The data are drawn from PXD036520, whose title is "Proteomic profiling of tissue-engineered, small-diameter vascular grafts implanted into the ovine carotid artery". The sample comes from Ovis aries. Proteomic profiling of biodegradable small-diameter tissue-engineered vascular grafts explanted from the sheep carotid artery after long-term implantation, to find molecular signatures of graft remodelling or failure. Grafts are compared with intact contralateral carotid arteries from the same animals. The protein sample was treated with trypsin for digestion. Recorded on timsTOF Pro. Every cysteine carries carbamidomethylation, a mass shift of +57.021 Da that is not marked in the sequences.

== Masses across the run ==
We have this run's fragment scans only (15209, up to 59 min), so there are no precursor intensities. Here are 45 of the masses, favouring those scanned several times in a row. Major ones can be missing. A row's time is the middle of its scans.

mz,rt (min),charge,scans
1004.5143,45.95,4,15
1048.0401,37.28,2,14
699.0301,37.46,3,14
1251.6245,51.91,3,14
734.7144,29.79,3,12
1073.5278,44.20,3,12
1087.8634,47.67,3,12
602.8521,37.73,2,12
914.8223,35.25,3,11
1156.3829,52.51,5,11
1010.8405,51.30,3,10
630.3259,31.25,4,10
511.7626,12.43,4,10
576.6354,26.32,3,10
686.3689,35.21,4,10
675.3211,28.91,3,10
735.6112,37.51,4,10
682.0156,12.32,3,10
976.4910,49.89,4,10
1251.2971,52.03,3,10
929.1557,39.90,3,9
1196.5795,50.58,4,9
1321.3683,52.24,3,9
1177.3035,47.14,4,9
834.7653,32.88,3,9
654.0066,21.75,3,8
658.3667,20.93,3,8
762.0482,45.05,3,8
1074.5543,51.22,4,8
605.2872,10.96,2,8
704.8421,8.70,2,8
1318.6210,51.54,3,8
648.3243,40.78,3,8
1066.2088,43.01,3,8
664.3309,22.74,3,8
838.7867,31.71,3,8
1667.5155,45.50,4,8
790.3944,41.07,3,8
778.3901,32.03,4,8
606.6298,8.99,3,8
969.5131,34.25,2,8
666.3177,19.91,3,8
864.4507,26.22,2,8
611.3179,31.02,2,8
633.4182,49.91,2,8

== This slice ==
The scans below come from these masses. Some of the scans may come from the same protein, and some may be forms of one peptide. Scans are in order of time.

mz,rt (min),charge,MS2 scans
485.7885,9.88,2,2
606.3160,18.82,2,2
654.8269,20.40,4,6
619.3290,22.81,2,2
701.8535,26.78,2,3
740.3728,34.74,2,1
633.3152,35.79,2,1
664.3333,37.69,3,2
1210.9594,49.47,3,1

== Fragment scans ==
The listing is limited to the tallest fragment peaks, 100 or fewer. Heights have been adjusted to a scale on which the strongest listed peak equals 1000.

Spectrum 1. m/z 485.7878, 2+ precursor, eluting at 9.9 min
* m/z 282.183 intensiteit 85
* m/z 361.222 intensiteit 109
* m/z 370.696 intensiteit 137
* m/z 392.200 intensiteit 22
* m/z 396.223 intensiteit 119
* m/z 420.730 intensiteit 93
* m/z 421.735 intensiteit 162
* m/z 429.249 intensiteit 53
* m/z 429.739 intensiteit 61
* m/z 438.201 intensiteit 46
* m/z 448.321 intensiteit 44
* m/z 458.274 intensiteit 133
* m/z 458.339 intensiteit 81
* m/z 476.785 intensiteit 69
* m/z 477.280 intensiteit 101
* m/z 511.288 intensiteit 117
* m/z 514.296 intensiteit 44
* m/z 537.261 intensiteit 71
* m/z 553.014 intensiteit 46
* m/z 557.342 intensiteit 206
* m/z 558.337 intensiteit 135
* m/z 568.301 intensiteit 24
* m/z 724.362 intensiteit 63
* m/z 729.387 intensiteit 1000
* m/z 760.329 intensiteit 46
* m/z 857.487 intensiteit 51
Match: IKGDVPSVR
Assignment confidence: 99%
Ions assigned: 282.18 is b3-NH3; 361.22 is y3; 396.22 is b4-H2O; 420.73 is y8-NH3 2+; 429.25 is y8 2+; 458.27 is y4; 476.79 is parent-H2O 2+; 477.28 is parent-NH3 2+; 557.34 is y5; 729.39 is y7; 857.49 is y8

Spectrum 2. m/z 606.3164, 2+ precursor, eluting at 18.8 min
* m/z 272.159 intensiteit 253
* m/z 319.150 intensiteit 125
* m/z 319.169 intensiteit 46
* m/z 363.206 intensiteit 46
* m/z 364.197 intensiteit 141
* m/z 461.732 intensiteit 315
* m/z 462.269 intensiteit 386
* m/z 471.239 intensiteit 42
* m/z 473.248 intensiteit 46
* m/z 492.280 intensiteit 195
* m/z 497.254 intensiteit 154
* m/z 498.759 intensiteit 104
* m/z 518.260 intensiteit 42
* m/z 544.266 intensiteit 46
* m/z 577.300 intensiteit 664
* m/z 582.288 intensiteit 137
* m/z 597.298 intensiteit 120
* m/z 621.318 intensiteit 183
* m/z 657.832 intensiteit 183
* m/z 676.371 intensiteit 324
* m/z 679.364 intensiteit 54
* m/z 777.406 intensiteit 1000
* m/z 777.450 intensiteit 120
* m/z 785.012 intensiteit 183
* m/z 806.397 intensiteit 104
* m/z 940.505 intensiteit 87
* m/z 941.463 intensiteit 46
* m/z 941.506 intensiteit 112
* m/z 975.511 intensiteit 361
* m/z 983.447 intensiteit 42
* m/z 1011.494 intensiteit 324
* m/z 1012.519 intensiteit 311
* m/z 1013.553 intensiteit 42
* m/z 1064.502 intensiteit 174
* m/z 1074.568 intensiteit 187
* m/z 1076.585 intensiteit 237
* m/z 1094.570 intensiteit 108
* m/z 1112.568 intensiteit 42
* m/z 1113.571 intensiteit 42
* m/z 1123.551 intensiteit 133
Match: VTAYTVDVTSR
Assignment confidence: 99%
Ions assigned: 272.16 is b3; 363.21 is y3; 461.73 is y8-H2O 2+; 462.27 is y4; 497.25 is y9-H2O 2+; 518.26 is b5-H2O; 577.30 is y5; 676.37 is y6; 777.41 is y7; 1011.49 is y9; 1094.57 is y10-H2O; 1112.57 is y10; 1113.57 is y10 isotope

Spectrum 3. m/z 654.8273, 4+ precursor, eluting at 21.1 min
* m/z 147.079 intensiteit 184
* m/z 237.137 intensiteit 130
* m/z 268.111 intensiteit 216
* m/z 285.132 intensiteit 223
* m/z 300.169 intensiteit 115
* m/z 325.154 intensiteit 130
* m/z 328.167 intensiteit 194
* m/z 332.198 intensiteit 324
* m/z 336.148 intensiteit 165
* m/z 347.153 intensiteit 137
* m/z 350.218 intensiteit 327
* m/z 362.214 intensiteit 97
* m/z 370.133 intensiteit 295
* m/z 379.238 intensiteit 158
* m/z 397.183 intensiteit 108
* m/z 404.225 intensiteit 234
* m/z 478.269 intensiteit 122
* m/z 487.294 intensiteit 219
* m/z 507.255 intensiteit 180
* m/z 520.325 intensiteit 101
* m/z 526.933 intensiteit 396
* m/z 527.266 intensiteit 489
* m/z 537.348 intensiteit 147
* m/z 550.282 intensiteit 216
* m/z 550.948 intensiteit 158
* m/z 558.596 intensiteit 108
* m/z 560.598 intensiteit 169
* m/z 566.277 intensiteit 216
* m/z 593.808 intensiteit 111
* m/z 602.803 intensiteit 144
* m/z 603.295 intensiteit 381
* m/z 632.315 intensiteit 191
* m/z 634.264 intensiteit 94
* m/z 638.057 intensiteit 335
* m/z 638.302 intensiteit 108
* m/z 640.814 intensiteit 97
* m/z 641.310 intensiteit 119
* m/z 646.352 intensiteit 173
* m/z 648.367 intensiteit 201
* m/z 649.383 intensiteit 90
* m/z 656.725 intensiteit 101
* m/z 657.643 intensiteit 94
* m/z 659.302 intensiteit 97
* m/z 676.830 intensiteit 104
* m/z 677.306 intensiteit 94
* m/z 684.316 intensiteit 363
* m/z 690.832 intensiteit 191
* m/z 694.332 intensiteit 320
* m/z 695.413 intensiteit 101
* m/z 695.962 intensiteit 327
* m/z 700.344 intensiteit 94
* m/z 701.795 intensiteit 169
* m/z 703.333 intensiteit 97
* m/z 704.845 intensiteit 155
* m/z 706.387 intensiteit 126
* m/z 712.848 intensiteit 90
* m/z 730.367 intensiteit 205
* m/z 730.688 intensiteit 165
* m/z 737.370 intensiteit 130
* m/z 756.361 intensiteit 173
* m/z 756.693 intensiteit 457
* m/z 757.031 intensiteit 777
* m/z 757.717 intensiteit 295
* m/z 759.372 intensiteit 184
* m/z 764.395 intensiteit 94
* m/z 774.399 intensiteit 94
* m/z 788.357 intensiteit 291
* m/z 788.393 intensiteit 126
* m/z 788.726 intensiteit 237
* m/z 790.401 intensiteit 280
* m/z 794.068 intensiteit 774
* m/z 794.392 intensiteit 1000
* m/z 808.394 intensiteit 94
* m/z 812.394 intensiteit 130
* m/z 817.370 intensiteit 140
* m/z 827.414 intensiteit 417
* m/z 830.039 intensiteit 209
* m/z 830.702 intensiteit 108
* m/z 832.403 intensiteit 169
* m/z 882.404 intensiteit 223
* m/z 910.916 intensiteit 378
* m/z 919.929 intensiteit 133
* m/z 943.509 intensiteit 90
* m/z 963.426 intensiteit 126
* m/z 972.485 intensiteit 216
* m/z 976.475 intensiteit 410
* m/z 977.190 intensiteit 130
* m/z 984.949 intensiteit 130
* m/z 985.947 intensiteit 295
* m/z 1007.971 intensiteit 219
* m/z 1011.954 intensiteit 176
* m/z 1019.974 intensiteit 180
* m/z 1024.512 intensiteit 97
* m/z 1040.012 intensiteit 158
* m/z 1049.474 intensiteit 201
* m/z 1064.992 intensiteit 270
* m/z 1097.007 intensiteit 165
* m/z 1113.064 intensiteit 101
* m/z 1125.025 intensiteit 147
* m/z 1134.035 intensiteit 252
Match: none found

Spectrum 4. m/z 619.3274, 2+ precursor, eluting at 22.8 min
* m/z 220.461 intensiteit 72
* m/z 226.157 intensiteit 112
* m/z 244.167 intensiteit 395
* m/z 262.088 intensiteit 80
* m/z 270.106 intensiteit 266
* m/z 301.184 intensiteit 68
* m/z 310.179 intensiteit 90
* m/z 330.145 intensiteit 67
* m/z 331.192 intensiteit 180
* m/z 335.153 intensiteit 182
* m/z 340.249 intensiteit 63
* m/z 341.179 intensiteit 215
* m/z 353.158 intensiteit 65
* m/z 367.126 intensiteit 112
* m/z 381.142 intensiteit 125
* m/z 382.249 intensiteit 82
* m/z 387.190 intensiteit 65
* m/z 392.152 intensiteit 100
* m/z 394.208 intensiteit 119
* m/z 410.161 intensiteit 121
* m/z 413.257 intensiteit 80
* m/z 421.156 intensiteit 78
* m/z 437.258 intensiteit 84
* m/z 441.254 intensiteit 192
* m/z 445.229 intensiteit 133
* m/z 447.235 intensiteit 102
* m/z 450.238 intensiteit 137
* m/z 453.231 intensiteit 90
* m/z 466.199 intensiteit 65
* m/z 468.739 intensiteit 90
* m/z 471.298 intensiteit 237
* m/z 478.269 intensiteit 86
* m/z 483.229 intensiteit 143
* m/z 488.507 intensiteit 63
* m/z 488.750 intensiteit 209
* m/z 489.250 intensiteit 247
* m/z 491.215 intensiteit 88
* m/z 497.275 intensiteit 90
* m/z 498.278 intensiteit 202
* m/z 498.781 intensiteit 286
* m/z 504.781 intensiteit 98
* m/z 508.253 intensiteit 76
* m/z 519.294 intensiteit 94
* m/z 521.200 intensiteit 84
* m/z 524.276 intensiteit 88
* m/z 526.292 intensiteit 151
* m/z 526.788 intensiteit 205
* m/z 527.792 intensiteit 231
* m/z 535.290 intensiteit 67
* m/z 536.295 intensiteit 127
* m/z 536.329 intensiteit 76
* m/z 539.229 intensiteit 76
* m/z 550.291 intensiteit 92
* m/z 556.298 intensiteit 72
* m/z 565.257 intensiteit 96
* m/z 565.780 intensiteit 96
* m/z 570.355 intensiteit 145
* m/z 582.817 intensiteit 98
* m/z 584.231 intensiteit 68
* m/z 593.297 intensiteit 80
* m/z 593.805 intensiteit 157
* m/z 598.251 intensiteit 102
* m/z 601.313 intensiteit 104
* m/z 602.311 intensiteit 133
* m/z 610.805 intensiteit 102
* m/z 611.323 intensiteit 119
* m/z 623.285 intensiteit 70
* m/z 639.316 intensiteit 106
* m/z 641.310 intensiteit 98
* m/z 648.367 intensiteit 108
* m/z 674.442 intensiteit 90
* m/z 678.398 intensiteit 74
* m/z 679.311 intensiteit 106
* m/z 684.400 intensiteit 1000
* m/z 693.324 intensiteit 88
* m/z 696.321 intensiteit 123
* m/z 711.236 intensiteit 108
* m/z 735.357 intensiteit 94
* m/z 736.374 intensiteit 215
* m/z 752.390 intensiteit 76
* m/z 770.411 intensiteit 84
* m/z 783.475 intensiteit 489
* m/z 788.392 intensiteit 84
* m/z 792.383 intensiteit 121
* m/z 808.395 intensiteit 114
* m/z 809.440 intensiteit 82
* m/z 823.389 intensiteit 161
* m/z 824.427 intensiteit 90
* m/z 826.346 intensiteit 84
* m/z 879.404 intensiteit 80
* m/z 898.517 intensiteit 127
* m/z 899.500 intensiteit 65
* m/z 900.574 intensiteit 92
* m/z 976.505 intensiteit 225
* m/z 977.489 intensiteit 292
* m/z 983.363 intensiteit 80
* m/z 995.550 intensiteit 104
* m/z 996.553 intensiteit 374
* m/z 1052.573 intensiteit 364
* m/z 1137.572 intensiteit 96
Match: GQGPDVNVNLPK
Assignment confidence: 99%
Ions assigned: 226.16 is y2-H2O; 244.17 is y2; 270.11 is internal-GPD; 471.30 is y4; 498.28 is y9 2+; 526.79 is y10 2+; 570.36 is y5; 610.81 is parent-NH3 2+; 684.40 is y6; 783.48 is y7; 898.52 is y8; 995.55 is y9; 1052.57 is y10

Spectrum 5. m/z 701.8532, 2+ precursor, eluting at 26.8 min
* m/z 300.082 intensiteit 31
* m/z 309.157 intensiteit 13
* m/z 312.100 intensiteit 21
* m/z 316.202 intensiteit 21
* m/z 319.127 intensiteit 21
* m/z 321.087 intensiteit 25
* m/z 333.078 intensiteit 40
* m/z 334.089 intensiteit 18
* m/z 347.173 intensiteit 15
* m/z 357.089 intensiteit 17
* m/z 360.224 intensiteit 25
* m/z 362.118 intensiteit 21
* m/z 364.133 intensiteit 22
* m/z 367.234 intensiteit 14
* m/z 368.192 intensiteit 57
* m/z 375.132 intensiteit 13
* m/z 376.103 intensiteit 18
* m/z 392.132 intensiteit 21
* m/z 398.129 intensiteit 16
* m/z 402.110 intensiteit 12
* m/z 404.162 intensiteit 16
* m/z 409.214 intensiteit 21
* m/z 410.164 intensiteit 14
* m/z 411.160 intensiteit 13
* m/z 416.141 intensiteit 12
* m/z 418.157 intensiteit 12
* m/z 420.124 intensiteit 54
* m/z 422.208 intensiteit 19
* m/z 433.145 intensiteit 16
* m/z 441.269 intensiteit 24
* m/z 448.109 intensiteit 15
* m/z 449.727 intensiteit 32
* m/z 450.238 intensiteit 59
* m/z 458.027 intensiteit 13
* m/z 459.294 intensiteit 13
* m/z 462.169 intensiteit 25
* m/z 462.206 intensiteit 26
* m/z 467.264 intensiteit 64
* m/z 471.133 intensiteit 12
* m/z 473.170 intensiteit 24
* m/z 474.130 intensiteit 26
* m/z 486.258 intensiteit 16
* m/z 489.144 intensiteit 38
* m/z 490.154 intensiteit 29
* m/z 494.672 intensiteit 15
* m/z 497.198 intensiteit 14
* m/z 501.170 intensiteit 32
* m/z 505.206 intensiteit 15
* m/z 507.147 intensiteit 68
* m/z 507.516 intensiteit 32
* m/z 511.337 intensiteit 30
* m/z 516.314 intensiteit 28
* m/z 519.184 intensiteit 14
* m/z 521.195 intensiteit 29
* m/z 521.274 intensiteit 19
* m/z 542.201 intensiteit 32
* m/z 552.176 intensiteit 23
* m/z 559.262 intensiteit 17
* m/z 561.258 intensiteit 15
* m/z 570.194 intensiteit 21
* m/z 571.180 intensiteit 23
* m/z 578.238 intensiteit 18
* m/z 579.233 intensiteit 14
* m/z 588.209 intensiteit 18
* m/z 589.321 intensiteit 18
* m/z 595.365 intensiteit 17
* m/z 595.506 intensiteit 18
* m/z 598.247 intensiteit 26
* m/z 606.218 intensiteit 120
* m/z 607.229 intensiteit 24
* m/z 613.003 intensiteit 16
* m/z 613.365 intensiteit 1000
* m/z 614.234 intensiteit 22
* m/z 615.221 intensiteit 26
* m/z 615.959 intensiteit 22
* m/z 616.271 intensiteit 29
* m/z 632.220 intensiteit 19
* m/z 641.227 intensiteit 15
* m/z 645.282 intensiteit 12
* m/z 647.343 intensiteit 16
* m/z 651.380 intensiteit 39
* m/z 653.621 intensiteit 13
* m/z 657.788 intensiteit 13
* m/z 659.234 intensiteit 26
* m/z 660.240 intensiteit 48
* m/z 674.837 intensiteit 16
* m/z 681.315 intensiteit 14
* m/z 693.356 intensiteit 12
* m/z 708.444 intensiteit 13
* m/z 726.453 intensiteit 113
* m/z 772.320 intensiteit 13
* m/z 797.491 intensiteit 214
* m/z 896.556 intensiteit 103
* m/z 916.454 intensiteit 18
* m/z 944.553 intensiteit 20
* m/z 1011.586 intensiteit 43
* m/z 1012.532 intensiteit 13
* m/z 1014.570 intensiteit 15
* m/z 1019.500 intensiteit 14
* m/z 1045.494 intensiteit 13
Match: SSGCDVALPGVNVK
Assignment confidence: 99%
Ions assigned: 360.22 is y3; 367.23 is internal-LPGV; 368.19 is internal-PGVN; 375.13 is internal-CDV; 459.29 is y4; 467.26 is internal-PGVNV; 489.14 is b5-H2O; 507.15 is b5; 516.31 is y5; 588.21 is b6-H2O; 606.22 is b6; 613.37 is y6; 726.45 is y7; 772.32 is b8-H2O; 797.49 is y8; 896.56 is y9; 1011.59 is y10

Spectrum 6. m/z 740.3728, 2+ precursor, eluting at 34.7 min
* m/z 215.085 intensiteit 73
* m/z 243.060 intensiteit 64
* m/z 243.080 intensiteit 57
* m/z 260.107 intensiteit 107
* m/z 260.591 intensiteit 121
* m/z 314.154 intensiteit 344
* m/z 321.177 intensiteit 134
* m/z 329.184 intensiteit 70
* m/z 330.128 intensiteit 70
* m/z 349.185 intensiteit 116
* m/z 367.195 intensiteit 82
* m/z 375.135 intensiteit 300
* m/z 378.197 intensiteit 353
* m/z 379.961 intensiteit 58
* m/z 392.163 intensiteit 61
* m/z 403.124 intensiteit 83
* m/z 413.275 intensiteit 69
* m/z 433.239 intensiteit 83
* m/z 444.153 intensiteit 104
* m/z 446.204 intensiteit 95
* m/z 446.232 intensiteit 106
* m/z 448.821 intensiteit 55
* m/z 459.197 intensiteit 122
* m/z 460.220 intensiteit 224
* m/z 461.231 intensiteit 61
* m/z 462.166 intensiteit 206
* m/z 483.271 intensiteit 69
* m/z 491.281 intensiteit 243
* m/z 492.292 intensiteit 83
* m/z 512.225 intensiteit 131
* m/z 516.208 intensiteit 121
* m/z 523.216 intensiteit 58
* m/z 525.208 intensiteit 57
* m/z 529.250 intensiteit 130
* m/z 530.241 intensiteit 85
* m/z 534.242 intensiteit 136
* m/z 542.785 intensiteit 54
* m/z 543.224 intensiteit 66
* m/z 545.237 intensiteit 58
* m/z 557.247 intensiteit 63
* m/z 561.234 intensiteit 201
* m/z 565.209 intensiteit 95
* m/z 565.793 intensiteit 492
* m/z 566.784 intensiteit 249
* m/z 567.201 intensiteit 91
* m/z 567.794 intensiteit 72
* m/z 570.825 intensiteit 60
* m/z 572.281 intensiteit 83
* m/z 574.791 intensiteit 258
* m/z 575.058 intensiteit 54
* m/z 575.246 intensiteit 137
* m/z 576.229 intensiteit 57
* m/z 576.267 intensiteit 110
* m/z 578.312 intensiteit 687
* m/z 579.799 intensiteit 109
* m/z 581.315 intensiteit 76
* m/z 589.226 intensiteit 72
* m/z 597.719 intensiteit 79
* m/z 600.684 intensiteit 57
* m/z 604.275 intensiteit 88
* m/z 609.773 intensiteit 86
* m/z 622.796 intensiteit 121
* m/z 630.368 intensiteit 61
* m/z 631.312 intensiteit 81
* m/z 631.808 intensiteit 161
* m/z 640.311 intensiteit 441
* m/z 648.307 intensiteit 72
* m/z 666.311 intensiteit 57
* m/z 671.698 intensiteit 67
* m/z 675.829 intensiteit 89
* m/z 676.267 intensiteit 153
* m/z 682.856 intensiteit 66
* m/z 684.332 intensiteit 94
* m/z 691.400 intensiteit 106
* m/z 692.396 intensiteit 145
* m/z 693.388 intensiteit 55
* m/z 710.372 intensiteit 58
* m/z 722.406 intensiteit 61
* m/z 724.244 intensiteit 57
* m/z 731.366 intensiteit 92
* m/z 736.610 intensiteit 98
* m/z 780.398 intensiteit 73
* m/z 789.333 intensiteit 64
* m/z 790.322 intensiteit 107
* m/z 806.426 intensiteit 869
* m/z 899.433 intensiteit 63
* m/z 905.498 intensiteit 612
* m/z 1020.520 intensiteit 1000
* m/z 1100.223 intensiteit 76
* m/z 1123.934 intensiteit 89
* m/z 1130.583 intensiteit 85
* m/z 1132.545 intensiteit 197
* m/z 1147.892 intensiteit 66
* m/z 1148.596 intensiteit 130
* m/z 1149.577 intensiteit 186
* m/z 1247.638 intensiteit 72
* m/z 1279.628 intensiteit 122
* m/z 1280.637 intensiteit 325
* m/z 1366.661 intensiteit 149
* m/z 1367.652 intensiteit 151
Match: ISMQDVDLSLGSSK
Assignment confidence: 99%
Ions assigned: 260.11 is internal-MQ; 314.15 is b3-H2O; 321.18 is y3; 330.13 is internal-DVD; 375.14 is internal-MQD; 378.20 is y4; 460.22 is b4; 462.17 is internal-SMQD; 491.28 is y5; 557.25 is b5-H2O; 565.79 is y11-H2O 2+; 574.79 is y11 2+; 575.25 is b5; 578.31 is y6; 631.31 is y12-H2O 2+; 631.81 is y12-NH3 2+; 640.31 is y12 2+; 691.40 is y7; 731.37 is parent-H2O 2+; 789.33 is b7; 806.43 is y8; 905.50 is y9; 1020.52 is y10; 1130.58 is y11-H2O; 1148.60 is y11; 1279.63 is y12; 1366.66 is y13

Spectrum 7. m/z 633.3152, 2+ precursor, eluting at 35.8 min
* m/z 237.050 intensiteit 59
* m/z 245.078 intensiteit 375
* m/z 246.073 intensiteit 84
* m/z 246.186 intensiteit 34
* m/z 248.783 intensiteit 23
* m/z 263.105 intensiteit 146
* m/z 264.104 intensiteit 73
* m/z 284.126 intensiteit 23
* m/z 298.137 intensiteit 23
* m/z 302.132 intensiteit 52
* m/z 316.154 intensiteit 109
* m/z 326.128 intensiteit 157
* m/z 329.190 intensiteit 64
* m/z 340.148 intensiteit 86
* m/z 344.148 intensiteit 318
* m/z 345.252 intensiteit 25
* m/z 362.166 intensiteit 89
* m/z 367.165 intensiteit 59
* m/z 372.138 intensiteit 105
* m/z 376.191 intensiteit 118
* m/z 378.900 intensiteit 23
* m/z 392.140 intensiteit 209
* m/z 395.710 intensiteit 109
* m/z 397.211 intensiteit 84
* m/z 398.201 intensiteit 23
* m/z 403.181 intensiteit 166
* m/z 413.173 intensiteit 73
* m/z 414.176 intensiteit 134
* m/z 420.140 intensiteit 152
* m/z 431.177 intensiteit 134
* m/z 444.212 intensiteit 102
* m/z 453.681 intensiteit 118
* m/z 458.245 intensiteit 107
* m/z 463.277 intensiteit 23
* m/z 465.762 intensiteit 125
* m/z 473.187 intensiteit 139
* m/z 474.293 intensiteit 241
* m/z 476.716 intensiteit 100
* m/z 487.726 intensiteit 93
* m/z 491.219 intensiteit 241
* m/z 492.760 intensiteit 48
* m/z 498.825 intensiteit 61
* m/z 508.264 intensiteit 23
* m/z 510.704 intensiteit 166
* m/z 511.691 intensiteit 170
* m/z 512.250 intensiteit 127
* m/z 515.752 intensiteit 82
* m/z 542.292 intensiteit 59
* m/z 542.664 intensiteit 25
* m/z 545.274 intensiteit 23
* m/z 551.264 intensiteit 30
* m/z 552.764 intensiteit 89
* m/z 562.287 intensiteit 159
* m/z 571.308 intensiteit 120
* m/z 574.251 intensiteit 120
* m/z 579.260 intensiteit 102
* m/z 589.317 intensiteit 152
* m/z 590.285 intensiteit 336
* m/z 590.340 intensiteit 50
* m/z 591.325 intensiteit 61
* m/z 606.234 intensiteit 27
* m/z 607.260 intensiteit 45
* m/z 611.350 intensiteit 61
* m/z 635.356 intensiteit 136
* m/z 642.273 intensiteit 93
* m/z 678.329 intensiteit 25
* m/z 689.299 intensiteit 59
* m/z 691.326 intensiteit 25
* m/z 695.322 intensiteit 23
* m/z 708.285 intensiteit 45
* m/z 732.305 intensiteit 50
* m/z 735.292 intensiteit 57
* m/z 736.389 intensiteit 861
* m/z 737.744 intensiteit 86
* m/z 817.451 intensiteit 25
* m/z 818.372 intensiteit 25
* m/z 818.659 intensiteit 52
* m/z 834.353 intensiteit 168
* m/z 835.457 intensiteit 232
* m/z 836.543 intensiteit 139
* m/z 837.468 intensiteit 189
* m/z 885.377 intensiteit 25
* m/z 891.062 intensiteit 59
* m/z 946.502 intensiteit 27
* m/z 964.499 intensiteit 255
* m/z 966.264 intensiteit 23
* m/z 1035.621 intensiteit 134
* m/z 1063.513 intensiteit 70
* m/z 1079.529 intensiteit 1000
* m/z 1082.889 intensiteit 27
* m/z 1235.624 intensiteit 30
Match: SVDEVFDEVVK
Assignment confidence: 99%
Ions assigned: 246.19 is y2; 284.13 is b3-H2O; 302.13 is b3; 344.15 is internal-VDE; 345.25 is y3; 403.18 is a4; 413.17 is b4-H2O; 431.18 is b4; 474.29 is y4; 571.31 is y5-H2O; 589.32 is y5; 736.39 is y6; 817.45 is y7-H2O; 835.46 is y7; 946.50 is y8-H2O; 964.50 is y8; 1079.53 is y9

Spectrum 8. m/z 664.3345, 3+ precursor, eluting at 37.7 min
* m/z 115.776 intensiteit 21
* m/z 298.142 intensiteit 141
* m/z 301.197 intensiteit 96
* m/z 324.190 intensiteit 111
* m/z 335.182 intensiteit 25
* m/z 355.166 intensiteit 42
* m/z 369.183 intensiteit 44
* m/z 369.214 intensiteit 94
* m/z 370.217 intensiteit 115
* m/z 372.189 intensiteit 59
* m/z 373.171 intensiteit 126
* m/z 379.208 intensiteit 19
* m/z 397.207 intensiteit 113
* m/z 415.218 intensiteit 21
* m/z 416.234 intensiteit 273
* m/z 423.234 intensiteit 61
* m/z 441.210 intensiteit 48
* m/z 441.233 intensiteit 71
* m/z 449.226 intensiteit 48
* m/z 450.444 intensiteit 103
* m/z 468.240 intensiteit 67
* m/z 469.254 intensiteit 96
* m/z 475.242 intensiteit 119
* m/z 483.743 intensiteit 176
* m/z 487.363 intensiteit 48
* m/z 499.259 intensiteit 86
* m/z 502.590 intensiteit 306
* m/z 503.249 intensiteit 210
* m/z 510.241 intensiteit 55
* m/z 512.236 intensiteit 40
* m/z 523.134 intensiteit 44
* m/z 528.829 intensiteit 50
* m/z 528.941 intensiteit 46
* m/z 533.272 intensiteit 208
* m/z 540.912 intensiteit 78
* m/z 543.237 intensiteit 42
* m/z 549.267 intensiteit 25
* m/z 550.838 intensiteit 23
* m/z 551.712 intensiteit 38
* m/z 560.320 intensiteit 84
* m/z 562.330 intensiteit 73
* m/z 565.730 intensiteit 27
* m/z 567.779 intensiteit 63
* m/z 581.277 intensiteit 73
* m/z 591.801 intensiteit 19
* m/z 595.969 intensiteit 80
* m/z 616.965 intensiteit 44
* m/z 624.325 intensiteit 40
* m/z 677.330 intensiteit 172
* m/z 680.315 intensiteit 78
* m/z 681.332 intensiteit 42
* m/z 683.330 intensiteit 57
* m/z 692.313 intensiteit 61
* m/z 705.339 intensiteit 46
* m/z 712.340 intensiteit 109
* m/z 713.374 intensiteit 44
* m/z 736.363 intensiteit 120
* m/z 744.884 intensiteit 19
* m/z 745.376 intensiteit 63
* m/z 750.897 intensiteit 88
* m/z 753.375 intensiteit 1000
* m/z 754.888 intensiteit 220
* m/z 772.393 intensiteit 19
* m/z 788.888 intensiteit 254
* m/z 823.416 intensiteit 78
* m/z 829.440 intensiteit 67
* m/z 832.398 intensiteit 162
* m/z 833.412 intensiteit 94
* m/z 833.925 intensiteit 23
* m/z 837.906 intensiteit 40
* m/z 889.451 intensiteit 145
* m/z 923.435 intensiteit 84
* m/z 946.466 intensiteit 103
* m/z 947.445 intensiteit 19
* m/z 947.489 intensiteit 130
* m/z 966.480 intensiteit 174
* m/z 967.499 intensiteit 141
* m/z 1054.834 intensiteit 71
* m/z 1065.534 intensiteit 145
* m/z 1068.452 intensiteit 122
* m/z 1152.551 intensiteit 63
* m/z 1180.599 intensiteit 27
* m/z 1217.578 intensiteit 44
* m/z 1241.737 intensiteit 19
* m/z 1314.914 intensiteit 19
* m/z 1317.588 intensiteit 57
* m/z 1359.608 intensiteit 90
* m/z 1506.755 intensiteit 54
Match: VDLSAPEVDVHGPDWNLK
Assignment confidence: 99%
Ions assigned: 369.21 is internal-LSAP; 397.21 is b4-H2O; 415.22 is b4; 468.24 is b5-H2O; 483.74 is y8 2+; 533.27 is y9 2+; 560.32 is y4; 712.34 is b7; 753.38 is y13 2+; 772.39 is y6; 788.89 is y14 2+; 823.42 is y15-H2O 2+; 832.40 is y15 2+; 946.47 is y17 2+; 966.48 is y8; 1065.53 is y9

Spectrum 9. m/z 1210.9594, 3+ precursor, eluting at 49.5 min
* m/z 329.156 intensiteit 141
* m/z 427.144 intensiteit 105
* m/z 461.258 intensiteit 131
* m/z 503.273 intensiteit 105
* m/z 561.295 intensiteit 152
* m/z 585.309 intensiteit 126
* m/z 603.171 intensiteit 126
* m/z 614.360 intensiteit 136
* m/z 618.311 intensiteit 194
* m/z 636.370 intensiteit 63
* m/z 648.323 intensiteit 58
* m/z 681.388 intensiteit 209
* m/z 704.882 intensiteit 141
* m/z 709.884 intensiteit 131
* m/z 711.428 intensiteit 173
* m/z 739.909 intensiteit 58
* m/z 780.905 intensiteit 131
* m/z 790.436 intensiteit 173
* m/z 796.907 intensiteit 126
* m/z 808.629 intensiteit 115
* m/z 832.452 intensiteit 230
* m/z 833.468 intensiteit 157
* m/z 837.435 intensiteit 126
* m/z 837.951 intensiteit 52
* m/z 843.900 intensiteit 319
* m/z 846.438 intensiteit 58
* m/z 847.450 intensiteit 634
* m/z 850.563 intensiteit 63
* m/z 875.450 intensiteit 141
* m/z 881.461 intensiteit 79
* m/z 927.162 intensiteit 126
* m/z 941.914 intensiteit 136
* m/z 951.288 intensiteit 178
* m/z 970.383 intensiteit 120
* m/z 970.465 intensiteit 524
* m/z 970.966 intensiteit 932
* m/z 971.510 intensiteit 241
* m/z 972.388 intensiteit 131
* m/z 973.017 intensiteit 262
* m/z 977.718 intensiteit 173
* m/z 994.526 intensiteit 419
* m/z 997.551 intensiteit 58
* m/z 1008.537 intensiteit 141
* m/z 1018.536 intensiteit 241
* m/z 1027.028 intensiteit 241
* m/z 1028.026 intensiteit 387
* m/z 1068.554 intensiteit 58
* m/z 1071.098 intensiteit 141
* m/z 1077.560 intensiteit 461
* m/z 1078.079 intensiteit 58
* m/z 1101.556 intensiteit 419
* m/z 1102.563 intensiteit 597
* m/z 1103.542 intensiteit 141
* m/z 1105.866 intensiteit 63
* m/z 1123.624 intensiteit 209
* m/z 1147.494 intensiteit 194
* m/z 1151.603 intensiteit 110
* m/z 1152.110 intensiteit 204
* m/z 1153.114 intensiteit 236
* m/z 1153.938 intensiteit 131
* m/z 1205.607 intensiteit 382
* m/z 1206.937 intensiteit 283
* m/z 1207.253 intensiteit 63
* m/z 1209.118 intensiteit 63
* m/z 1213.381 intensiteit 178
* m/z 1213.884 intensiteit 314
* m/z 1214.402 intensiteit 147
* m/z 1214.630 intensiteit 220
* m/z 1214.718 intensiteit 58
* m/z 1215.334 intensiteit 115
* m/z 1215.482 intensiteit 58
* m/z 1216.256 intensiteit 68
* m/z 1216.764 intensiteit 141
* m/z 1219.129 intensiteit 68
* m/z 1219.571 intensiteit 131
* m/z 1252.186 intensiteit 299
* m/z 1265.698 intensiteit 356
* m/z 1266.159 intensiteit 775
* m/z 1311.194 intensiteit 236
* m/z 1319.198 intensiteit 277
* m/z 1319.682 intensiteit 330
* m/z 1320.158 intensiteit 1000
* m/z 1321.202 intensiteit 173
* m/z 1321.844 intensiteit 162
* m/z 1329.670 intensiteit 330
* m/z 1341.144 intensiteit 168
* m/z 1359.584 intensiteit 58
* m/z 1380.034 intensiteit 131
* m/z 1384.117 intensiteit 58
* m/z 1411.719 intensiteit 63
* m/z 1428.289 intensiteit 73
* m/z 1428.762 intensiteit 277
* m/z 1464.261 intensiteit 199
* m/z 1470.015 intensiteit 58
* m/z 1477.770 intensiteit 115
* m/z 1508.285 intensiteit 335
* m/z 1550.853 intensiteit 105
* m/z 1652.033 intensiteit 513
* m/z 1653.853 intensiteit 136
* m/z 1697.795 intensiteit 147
Match: GDRPGIDVALPTGEVTLPGVSGNVDLPEVASGDLEGK
Assignment confidence: 90%
Ions assigned: 329.16 is b3; 561.30 is y5; 618.31 is y6; 780.91 is b16-H2O 2+; 837.44 is b17-H2O 2+; 837.95 is b17-NH3 2+; 843.90 is y17 2+; 846.44 is b17 2+; 875.45 is y9; 881.46 is b9; 970.47 is y20 2+; 970.97 is y20 2+ isotope; 973.02 is b20 2+; 994.53 is b10; 1027.03 is y21 2+; 1068.55 is y22-H2O 2+; 1077.56 is y22 2+; 1101.56 is y11; 1151.60 is b24 2+; 1152.11 is b24 2+ isotope; 1209.12 is b25 2+; 1214.63 is y12; 1329.67 is y13; 1411.72 is y14-NH3; 1477.77 is b15

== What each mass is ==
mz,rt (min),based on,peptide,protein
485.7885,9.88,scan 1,IKGDVPSVR,a variant or close relative of PDZ domain-containing protein (A0A835ZU67)
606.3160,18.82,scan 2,VTAYTVDVTSR,PDZ domain-containing protein (A0A835ZU67)
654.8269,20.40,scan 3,unassigned,-
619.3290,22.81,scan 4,GQGPDVNVNLPK,PDZ domain-containing protein (A0A835ZU67)
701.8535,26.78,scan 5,SSGCDVALPGVNVK,PDZ domain-containing protein (A0A835ZU67)
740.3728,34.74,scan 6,ISMQDVDLSLGSSK,PDZ domain-containing protein (A0A835ZU67)
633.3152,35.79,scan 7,SVDEVFDEVVK,CMPK1
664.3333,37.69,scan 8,VDLSAPEVDVHGPDWNLK,PDZ domain-containing protein (A0A835ZU67)
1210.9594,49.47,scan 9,GDRPGIDVALPTGEVTLPGVSGNVDLPEVASGDLEGK,PDZ domain-containing protein (A0A835ZU67)

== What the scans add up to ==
- Scans 1, 2, 4, 5, 6, 8 and 9: 7 peptides of PDZ domain-containing protein (JEQ12_011133, A0A835ZU67) or of its close relatives.